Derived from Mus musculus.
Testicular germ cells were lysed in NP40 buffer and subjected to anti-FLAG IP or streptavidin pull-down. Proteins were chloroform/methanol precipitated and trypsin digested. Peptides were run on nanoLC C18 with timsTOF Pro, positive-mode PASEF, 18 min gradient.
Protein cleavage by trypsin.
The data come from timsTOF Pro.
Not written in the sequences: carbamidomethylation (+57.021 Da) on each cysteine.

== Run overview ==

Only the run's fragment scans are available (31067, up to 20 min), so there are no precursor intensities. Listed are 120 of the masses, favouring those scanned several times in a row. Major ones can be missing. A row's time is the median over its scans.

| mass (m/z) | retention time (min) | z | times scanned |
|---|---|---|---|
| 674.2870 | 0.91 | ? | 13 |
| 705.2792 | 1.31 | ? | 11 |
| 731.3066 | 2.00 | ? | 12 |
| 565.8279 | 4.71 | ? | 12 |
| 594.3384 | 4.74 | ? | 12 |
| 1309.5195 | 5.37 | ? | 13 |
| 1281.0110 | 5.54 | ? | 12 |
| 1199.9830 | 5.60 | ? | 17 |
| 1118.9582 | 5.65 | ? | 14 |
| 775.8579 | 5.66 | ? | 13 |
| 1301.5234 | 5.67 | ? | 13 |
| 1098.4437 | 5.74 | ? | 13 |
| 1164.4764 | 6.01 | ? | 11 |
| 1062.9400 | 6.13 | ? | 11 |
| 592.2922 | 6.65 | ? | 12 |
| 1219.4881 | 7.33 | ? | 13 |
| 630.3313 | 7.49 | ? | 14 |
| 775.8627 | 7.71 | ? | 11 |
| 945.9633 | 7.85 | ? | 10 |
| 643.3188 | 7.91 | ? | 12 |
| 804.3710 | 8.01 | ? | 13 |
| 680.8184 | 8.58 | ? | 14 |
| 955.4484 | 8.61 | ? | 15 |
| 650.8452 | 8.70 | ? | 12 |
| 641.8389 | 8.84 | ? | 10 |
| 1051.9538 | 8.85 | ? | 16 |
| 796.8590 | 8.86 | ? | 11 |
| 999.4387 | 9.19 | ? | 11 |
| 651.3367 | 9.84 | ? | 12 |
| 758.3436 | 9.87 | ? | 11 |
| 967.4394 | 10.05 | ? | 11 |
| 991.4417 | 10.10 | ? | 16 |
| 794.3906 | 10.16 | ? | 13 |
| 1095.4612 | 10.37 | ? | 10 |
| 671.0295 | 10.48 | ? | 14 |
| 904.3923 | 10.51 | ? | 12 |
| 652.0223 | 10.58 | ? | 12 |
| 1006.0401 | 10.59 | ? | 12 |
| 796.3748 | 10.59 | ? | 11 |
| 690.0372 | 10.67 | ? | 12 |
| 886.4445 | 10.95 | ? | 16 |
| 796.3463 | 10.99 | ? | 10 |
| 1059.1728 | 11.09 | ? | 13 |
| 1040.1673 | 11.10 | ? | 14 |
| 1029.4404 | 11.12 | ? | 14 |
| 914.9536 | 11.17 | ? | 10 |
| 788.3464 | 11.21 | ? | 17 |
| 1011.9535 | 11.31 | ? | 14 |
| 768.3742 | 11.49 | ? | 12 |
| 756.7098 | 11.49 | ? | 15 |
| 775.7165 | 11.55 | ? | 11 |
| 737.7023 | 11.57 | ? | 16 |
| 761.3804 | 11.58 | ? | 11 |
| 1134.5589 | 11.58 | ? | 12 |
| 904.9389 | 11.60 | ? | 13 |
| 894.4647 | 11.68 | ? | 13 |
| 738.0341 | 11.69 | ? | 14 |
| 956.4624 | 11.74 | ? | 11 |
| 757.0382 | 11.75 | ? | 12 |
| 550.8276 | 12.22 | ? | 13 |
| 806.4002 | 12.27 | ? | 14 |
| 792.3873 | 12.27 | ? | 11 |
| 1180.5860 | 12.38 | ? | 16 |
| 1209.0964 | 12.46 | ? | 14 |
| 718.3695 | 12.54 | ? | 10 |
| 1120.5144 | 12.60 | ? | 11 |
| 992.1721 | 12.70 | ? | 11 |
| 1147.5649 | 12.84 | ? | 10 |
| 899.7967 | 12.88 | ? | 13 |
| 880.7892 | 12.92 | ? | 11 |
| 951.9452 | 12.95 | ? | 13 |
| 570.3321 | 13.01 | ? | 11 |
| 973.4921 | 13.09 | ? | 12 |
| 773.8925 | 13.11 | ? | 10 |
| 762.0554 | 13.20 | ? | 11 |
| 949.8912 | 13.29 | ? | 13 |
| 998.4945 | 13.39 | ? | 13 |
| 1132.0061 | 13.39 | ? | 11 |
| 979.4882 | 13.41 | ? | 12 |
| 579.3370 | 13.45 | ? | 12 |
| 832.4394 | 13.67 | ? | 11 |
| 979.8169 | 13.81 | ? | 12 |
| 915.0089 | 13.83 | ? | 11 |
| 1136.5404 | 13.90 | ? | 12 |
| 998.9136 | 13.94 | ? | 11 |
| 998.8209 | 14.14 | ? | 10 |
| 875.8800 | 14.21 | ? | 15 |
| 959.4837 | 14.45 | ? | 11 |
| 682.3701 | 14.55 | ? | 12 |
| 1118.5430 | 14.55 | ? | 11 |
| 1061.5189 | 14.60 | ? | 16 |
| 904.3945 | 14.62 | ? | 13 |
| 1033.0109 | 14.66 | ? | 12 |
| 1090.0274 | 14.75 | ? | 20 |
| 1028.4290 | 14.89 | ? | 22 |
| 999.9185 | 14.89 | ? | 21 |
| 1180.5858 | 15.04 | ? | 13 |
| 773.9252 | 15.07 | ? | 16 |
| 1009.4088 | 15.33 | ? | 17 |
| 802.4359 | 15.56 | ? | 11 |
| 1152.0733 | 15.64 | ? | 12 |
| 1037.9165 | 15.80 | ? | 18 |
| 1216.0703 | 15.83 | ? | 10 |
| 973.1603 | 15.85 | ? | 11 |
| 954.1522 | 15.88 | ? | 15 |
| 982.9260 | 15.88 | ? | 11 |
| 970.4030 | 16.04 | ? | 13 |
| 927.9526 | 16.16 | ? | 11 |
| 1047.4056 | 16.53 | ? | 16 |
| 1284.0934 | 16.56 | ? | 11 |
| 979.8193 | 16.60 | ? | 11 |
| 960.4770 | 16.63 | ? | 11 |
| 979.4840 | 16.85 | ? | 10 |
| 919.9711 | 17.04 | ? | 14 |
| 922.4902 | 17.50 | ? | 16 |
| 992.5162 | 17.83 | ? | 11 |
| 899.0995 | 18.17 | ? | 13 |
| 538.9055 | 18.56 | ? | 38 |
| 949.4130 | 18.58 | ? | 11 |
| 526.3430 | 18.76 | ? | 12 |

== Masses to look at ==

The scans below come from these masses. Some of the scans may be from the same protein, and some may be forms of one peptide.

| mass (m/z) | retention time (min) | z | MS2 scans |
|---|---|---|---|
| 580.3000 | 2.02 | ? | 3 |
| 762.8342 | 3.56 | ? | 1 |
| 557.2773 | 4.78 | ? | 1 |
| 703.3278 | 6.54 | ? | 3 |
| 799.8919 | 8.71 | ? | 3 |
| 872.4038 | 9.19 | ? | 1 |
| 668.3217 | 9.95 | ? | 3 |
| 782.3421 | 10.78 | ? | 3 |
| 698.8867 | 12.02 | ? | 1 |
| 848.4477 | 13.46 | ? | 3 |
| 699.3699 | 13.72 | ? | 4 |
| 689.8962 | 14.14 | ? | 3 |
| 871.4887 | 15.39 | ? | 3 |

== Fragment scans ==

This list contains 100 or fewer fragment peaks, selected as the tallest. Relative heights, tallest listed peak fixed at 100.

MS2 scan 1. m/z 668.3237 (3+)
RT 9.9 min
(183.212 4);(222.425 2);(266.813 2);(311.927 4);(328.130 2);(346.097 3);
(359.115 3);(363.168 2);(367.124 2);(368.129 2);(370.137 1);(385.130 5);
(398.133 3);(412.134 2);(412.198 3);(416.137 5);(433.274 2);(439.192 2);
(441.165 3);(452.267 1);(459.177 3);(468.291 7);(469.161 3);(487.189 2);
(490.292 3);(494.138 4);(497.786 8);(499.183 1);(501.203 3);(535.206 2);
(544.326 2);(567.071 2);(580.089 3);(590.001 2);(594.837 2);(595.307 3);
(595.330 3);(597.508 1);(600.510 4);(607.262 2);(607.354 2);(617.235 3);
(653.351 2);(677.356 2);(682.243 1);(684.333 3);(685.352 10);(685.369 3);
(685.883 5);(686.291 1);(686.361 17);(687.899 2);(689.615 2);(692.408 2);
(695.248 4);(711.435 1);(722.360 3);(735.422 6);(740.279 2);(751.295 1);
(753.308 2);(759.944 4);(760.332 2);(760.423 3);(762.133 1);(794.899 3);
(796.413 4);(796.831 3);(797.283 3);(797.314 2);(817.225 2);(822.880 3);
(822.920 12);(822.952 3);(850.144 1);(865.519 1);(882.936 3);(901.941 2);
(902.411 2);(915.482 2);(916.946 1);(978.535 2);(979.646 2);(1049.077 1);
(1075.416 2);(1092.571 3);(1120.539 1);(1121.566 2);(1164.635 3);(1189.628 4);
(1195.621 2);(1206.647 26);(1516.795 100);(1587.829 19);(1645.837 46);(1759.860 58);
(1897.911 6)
What each peak is: b4 = 359.115, b5-H2O = 398.133, b5 = 416.137, y7++ = 433.274, internal GAFY = 439.192, y4 = 468.291, b6-H2O = 469.161, y8++ = 497.786, y10-H2O++ = 594.837, y10-NH3++ = 595.330, y5-NH3 = 607.354, y11++ = 685.369, y6-NH3 = 735.422, b8 = 797.314, y14++ = 822.920, y7 = 865.519, y9-NH3 = 1092.571, y10-NH3 = 1189.628, y10 = 1206.647, y12 = 1516.795, y13 = 1587.829, y15 = 1759.860
Potential peptides:
#1 DGADGAFYPDEIQRPPVR - 99%

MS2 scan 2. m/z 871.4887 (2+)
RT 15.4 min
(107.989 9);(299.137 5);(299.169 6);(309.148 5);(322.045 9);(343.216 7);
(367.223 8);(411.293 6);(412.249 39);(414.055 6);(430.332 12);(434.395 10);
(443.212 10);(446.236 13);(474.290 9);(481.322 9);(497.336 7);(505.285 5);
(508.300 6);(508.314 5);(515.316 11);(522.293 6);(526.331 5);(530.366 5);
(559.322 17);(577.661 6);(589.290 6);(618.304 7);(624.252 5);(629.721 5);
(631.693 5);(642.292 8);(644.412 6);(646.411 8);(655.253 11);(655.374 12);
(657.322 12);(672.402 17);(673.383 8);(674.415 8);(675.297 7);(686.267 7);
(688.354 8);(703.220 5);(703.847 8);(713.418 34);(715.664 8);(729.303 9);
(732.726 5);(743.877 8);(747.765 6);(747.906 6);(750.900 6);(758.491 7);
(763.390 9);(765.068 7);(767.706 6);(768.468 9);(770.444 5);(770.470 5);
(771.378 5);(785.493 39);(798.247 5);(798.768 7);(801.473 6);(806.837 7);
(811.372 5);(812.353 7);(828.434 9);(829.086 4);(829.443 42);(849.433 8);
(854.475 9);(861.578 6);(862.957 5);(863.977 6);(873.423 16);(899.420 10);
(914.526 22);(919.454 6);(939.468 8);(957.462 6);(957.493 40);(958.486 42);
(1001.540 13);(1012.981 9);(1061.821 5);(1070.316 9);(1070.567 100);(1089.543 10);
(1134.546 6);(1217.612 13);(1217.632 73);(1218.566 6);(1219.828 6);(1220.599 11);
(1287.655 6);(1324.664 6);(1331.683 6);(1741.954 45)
What each peak is: internal LNA = 299.169, b4 = 412.249, internal NALF = 446.236, b5-NH3 = 508.314, y5 = 515.316, a6 = 644.412, b6-NH3 = 655.374, b6 = 672.402, y7 = 713.418, b7-NH3 = 768.468, b7 = 785.493, y8 = 828.434, precursor-NH3++ = 862.957, b8 = 914.526, y9-H2O = 939.468, y9 = 957.493, y10 = 1070.567, y11 = 1217.632, precursor = 1741.954
Potential peptides:
#1 LLNALFIEDPTPTGLK - 90%

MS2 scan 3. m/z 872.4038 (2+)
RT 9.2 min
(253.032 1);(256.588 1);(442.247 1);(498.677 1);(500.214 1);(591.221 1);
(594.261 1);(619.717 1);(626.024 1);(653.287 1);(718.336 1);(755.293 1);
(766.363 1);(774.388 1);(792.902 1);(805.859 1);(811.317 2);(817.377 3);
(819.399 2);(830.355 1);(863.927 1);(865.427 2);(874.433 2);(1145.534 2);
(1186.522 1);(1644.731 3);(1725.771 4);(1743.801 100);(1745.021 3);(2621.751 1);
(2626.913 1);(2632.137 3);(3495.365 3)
What each peak is: y6 = 718.336, b7-NH3 = 811.317, y10 = 1145.534, b10 = 1186.522, y14 = 1644.731, precursor = 1743.801
Potential peptides:
#1 VPSWEDNVVCSQPAR - 90%

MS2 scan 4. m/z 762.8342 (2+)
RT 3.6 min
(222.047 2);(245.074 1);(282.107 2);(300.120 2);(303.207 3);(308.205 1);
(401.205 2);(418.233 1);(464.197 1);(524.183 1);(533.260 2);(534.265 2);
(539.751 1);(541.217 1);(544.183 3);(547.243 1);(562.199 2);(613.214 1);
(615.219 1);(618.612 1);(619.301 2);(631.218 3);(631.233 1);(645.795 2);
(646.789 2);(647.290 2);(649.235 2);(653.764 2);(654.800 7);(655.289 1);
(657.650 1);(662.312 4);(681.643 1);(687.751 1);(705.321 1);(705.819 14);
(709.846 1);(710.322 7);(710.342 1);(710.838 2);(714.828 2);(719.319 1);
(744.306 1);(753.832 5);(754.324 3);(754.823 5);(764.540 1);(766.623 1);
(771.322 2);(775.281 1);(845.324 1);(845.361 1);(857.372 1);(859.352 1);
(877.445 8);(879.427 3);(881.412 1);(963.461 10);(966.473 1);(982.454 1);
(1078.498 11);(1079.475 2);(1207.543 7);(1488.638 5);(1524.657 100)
What each peak is: b3-H2O = 300.120, y3 = 418.233, y4 = 533.260, y9++ = 539.751, b5-H2O = 544.183, b5 = 562.199, b6-H2O = 631.218, y11-H2O++ = 645.795, b6 = 649.235, y11++ = 654.800, y5 = 662.312, y12++ = 705.321, b7-H2O = 744.306, precursor-H2O++ = 753.832, precursor-NH3++ = 754.324, precursor-NH3++ M+1 = 754.823, b8-H2O = 845.361, y8 = 963.461, y9 = 1078.498, y10 = 1207.543, precursor = 1524.657
Potential peptides:
#1 DTTEDSITEDDKR - 99%

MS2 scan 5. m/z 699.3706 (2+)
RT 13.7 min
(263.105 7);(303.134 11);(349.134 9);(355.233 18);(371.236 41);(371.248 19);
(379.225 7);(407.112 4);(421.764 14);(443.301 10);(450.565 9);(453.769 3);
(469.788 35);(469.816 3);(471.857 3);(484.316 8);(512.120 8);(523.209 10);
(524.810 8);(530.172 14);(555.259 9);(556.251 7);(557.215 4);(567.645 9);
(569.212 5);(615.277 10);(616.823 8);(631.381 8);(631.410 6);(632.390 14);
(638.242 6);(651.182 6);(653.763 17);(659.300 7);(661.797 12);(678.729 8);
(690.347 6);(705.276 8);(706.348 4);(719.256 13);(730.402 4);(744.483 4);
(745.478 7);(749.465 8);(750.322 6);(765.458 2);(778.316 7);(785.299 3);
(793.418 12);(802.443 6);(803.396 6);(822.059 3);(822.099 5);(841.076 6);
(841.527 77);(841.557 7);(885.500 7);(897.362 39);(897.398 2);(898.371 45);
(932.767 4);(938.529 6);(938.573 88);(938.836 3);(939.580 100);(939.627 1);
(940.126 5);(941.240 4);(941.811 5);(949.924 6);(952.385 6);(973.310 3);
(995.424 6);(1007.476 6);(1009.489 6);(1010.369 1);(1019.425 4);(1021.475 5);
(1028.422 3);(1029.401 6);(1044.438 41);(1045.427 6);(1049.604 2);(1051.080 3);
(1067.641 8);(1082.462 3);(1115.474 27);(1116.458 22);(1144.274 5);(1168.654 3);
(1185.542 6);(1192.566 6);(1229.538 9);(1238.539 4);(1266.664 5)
What each peak is: y3 = 371.236, y8++ = 469.788, y4 = 484.316, b5 = 557.215, y5 = 631.381, y6 = 744.483, b7-NH3 = 750.322, y7 = 841.527, b8-NH3 = 897.398, y8 = 938.573, y8 M+1 = 939.580, b9-H2O = 1009.489, y9-NH3 = 1049.604
Potential peptides:
#1 DDTQPPLFIPVR - 99%

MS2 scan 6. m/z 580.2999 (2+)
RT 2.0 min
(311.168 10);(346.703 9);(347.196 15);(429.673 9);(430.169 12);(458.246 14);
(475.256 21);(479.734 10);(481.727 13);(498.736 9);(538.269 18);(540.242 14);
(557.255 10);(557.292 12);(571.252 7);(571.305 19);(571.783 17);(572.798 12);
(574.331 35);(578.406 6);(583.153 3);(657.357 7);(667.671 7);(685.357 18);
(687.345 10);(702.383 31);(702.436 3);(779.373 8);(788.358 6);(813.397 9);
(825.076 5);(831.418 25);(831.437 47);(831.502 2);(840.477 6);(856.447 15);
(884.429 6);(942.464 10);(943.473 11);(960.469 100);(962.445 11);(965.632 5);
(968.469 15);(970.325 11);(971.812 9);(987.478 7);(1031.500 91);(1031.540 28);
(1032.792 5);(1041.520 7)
What each peak is: b3-H2O = 311.168, y3 = 347.196, y4 = 475.256, y5-NH3 = 557.292, precursor-H2O++ = 571.305, precursor-NH3++ = 571.783, y5 = 574.331, b6 = 685.357, y6 = 702.383, b7 = 813.397, y7 = 831.437, a8 = 856.447, b8 = 884.429, y8-H2O = 942.464, y8-H2O M+1 = 943.473, y8 = 960.469, b9-NH3 = 968.469, y9 = 1031.500
Potential peptides:
#1 KAEEQVQATR - 99%

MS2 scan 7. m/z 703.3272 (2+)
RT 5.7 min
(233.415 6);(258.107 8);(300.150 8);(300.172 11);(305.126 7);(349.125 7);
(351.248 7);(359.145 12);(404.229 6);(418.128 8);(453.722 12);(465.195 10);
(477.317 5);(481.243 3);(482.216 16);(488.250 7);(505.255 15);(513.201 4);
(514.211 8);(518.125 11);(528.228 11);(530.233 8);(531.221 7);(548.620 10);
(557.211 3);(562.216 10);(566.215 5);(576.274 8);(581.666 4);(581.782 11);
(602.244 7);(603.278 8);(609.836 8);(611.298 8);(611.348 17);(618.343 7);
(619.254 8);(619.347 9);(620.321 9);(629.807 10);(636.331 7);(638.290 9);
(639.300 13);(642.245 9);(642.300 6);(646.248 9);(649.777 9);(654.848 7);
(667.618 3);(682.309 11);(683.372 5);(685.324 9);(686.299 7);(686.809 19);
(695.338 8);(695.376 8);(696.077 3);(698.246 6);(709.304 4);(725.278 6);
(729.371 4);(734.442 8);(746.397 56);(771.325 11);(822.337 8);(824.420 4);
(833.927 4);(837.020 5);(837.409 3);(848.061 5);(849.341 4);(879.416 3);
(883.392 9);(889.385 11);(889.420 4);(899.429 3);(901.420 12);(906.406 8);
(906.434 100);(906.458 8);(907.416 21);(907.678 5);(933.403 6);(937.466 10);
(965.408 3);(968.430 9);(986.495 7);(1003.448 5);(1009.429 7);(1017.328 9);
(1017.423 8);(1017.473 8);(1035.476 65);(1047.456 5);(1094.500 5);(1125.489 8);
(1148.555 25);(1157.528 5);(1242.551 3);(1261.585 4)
What each peak is: b2 = 258.107, y7++ = 453.722, b4-H2O = 482.216, y4 = 505.255, internal CQLQ = 530.233, internal QLEC = 531.221, y5 = 618.343, y10-H2O++ = 629.807, b5-H2O = 642.245, y6-NH3 = 729.371, y6 = 746.397, b7-H2O = 883.392, y7-NH3 = 889.420, b7 = 901.420, y7 = 906.434, y8-H2O = 1017.473, y8 = 1035.476, y9 = 1148.555
Potential peptides:
#1 EQLECQLQTEK - 99%

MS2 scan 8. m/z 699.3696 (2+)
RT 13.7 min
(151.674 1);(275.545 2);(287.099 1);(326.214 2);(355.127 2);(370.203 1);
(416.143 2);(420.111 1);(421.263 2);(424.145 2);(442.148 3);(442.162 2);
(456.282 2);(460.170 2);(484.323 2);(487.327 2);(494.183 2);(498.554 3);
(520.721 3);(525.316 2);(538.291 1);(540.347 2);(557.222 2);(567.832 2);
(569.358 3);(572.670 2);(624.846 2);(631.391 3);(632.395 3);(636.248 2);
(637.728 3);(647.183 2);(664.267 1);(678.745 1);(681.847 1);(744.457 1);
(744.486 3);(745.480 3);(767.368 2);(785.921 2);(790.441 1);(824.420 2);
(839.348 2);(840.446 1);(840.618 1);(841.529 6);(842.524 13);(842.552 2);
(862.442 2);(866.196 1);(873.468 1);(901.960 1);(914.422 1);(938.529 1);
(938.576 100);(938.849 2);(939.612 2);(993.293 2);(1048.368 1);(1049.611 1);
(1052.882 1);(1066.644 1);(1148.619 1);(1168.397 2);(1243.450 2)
Same precursor as scan 5 and at about the same time. Shared peaks include that scan's b5, y4, y5, y6, y7 and y8.
What each peak is: y7++ = 421.263, b4-H2O = 442.162, b4 = 460.170, y4 = 484.323, y9-NH3++ = 525.316, b5 = 557.222, y5 = 631.391, y6 = 744.486, b7 = 767.368, y7 = 841.529, b8 = 914.422, y8 = 938.576, y9-NH3 = 1049.611, y9 = 1066.644
Potential peptides:
#1 DDTQPPLFIPVR - 99%

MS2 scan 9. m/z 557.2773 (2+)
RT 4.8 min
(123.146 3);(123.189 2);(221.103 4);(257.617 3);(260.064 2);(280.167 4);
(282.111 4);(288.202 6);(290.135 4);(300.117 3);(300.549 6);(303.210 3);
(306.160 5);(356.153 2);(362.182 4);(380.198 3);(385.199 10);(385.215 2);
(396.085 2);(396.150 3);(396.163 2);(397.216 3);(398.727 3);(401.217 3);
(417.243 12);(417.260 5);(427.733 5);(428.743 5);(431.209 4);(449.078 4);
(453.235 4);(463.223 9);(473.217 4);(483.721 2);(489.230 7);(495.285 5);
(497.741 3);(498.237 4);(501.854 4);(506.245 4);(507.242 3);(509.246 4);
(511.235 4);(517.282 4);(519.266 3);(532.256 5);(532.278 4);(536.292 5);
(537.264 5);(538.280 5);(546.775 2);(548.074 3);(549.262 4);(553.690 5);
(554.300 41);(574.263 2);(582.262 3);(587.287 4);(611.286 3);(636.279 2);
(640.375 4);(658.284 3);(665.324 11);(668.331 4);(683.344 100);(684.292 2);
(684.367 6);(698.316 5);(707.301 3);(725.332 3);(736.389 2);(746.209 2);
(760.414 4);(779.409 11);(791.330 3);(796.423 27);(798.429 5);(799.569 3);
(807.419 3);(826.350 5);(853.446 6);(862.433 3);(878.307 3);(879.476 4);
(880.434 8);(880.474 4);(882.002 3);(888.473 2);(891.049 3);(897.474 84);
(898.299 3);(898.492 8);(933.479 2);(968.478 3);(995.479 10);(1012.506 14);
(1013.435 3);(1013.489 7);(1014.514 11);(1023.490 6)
What each peak is: y2 = 288.202, a3 = 290.135, b3-H2O = 300.117, internal EHE = 396.150, y3 = 417.243, b4 = 431.209, y8-H2O++ = 497.741, y8-NH3++ = 498.237, y4-H2O = 536.292, y4 = 554.300, y5-H2O = 665.324, y5 = 683.344, y6-NH3 = 779.409, y6 = 796.423, b7 = 826.350, y7-H2O = 879.476, y7-NH3 = 880.434, y7-H2O M+1 = 880.474, y7 = 897.474, y8-NH3 = 995.479, y8 = 1012.506
Potential peptides:
#1 TDTLEHELR - 99%

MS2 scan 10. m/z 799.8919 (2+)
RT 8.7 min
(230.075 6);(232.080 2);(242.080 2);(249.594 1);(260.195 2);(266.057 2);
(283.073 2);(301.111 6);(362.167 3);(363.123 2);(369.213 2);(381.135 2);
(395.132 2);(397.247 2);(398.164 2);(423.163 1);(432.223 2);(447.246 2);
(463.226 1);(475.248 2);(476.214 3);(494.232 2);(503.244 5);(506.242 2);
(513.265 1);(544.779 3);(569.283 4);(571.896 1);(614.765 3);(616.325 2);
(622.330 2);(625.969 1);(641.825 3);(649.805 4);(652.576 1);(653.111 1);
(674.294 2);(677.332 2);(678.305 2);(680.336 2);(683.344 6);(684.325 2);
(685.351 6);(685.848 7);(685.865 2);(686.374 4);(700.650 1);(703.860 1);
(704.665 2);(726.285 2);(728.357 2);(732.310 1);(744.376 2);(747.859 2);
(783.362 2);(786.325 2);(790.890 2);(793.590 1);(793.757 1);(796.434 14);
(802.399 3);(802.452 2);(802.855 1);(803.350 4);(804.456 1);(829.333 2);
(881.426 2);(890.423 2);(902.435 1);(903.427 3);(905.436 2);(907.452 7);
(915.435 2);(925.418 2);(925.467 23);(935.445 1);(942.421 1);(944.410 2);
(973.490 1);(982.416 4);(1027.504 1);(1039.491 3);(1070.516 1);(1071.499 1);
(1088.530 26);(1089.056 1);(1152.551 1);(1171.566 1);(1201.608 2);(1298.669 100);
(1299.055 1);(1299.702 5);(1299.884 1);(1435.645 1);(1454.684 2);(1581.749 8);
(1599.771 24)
What each peak is: b2 = 230.075, y2 = 260.195, b3 = 301.111, b4-NH3 = 381.135, b4 = 398.164, internal PLYE = 503.244, internal PLYEI = 616.325, y6 = 683.344, y12++ = 685.351, y12++ M+1 = 685.848, b7-NH3 = 786.325, precursor-H2O++ = 790.890, y7 = 796.434, b7 = 803.350, y8-H2O = 907.452, y8 = 925.467, y9-H2O = 1070.516, y9-NH3 = 1071.499, y9 = 1088.530, y10 = 1201.608, y11 = 1298.669, b13-NH3 = 1435.645
Potential peptides:
#1 NDAPLYEINGDHLK - 99%

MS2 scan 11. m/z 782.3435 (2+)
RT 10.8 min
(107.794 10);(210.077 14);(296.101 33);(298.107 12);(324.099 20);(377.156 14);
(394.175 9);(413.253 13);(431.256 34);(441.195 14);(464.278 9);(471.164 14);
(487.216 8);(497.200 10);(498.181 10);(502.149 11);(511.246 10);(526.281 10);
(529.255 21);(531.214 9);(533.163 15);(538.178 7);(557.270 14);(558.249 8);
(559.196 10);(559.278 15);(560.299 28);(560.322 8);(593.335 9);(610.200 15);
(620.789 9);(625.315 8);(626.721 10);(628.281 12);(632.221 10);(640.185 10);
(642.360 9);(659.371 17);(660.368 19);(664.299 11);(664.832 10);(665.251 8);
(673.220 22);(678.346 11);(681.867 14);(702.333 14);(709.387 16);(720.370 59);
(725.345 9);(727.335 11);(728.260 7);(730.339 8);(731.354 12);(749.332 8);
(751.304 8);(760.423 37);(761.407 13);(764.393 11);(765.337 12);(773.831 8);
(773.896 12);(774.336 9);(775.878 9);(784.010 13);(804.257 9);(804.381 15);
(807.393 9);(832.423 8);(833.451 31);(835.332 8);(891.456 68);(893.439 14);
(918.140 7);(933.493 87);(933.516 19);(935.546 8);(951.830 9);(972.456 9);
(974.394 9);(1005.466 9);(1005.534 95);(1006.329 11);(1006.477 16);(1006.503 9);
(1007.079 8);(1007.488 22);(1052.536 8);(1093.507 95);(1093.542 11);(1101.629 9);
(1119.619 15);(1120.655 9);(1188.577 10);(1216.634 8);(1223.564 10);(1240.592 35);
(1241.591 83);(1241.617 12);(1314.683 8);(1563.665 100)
What each peak is: a2 = 296.101, b2 = 324.099, y5 = 431.256, b3 = 471.164, y6 = 560.299, y12++ = 620.789, y7 = 659.371, b5 = 673.220, y13++ = 702.333, y8 = 760.423, precursor-NH3++ = 773.831, precursor-NH3++ M+1 = 774.336, b6 = 804.257, y9 = 891.456, y10 = 1006.477, y11 = 1093.507, y12-NH3 = 1223.564, y12 = 1240.592, precursor = 1563.665
Potential peptides:
#1 CYFSDMTVEGGGLK - 99%

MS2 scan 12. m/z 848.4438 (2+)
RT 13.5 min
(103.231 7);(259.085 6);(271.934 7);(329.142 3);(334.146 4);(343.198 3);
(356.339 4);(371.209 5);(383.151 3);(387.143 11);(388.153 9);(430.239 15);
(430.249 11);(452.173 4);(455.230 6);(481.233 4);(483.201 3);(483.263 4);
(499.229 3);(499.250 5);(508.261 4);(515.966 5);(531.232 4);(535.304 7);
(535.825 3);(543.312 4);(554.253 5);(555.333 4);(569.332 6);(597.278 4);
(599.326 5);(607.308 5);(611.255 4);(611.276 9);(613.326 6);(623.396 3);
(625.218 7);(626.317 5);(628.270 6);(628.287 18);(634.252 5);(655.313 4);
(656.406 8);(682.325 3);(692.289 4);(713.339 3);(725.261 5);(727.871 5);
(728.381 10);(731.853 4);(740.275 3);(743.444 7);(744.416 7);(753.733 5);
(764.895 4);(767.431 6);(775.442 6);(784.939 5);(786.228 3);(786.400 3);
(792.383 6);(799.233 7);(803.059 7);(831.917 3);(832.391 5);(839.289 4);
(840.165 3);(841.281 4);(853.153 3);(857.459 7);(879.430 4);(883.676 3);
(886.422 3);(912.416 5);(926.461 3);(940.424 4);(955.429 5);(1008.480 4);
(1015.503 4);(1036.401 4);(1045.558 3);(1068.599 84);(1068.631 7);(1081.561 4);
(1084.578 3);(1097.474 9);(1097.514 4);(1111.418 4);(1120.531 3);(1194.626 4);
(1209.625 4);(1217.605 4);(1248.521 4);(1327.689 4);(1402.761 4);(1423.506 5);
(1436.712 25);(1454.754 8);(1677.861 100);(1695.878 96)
What each peak is: y4 = 430.239, b4-H2O = 481.233, b4 = 499.250, y11++ = 599.326, b5 = 628.287, y6 = 656.406, y13++ = 727.871, y7 = 743.444, y10 = 1068.599, y13 = 1454.754, precursor = 1695.878
Potential peptides:
#1 QIQEEPLDSLLSPAR - 90%

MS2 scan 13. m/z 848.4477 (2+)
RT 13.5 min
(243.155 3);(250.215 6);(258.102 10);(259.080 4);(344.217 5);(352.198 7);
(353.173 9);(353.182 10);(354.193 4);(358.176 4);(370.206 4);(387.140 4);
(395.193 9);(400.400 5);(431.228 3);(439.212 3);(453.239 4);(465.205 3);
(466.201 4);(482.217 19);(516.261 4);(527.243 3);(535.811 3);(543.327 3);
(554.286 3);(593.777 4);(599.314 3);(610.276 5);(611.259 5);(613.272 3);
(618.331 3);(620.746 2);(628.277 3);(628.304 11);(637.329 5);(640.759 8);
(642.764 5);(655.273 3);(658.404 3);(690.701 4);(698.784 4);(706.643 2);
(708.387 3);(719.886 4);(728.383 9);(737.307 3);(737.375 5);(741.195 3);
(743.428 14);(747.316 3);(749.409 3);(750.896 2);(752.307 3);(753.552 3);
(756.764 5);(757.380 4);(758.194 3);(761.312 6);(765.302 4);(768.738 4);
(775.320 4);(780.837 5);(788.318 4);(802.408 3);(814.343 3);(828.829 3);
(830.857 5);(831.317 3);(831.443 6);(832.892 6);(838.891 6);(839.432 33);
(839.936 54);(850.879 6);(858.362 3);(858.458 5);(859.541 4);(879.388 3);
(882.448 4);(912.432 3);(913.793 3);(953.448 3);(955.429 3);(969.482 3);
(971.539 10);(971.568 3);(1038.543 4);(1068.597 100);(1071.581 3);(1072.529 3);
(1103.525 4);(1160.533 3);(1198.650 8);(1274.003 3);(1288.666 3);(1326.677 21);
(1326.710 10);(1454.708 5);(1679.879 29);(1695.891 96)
The same precursor as scan 12 and at about the same time. The peaks in common include that scan's b5, y7, y10 and y11++.
What each peak is: b3-H2O = 352.198, b3-NH3 = 353.182, b3 = 370.206, b4-NH3 = 482.217, y5 = 543.327, y11++ = 599.314, b5-H2O = 610.276, b5-NH3 = 611.259, b5 = 628.277, y7 = 743.428, precursor-H2O++ = 839.432, precursor-NH3++ = 839.936, y8 = 858.458, b8 = 953.448, y9 = 971.539, y10 = 1068.597, y12 = 1326.677
Potential peptides:
#1 QIQEEPLDSLLSPAR - 90%

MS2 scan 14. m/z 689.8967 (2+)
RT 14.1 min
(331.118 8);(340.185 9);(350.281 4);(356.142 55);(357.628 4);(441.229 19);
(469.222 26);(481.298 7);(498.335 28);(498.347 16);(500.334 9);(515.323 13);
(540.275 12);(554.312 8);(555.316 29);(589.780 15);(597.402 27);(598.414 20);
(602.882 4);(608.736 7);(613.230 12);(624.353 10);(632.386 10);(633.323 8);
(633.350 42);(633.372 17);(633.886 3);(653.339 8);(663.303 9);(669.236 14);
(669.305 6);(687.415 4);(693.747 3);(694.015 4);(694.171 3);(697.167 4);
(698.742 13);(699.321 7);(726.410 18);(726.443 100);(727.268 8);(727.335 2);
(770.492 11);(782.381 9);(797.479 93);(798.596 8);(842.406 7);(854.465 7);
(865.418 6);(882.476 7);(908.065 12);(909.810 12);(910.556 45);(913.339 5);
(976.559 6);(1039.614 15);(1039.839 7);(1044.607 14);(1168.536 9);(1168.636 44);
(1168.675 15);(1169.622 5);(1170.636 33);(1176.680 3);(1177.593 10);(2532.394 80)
What each peak is: b3 = 340.185, internal PEE = 356.142, a4 = 441.229, b4 = 469.222, y4 = 498.335, y5 = 597.402, y11-H2O++ = 624.353, y11++ = 633.350, b6 = 653.339, internal PEELAE = 669.305, y6 = 726.443, b7 = 782.381, y7 = 797.479, y8 = 910.556, y9 = 1039.614, y10 = 1168.675
Potential peptides:
#1 LPEELAEVPLIR - 99%

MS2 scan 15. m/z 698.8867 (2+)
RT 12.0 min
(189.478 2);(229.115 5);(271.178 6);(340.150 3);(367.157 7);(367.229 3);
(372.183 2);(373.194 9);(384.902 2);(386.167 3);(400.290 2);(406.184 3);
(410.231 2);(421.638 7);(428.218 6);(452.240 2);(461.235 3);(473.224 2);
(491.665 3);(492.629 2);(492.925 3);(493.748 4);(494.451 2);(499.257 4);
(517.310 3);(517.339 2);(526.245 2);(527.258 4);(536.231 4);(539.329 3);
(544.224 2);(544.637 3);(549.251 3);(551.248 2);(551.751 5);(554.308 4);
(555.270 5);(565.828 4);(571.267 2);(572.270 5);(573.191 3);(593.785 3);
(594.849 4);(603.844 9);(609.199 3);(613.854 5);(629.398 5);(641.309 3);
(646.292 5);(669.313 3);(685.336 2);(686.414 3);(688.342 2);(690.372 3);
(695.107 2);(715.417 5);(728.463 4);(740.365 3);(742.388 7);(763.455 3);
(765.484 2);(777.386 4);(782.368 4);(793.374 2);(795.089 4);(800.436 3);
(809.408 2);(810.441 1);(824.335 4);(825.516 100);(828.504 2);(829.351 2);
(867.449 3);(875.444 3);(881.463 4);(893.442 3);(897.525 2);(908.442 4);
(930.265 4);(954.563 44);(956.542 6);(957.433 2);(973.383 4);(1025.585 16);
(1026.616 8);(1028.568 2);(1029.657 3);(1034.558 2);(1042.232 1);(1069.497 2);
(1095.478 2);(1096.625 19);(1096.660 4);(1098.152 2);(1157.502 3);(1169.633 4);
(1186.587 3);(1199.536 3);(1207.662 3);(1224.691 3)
What each peak is: internal LD = 229.115, y2-NH3 = 271.178, b4 = 372.183, b6 = 572.270, y11-H2O++ = 603.844, y5 = 629.398, b7 = 669.313, precursor-NH3++ = 690.372, y6 = 728.463, y7 = 825.516, b9 = 881.463, y8 = 954.563, y9 = 1025.585, y10 = 1096.625, y11-NH3 = 1207.662, y11 = 1224.691
Potential peptides:
#1 TAQAAEPVILDLR - 99%

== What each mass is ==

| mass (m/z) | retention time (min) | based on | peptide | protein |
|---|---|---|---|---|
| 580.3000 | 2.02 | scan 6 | KAEEQVQATR | Tax1bp1 |
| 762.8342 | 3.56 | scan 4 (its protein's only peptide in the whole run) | DTTEDSITEDDKR | Overexpressed in colon carcinoma 1 protein homolog (P0C913) (rests on one peptide) |
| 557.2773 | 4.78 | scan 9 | TDTLEHELR | Tax1bp1 |
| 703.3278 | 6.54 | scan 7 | EQLECQLQTEK | Tax1bp1 |
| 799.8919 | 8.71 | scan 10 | NDAPLYEINGDHLK | Gpc4 |
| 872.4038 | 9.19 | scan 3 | VPSWEDNVVCSQPAR | Tax1bp1 |
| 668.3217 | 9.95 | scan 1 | DGADGAFYPDEIQRPPVR | Tax1bp1 |
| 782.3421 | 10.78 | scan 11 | CYFSDMTVEGGGLK | Lypd11 |
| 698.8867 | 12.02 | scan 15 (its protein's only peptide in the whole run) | TAQAAEPVILDLR | Dab1 (rests on one peptide) |
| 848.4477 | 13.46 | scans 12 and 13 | QIQEEPLDSLLSPAR | Mroh7 |
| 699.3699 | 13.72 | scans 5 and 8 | DDTQPPLFIPVR | Mroh7 |
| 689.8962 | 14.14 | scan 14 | LPEELAEVPLIR | Lrch3 |
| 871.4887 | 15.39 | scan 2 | LLNALFIEDPTPTGLK | Mroh7 |

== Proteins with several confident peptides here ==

- Scans 1, 3, 6, 7 and 9: 5 peptides of Tax1-binding protein 1 homolog (Tax1bp1, Q3UKC1). These scans cover residues 267-277, 358-367, 424-432 and 673-705 of its 814 residues.
- Scans 2, 5, 8, 12 and 13: 3 peptides of Maestro heat-like repeat-containing protein family member 7 (Mroh7, A2AVR2). These scans cover residues 420-434, 501-516 and 848-859 of its 1279 residues.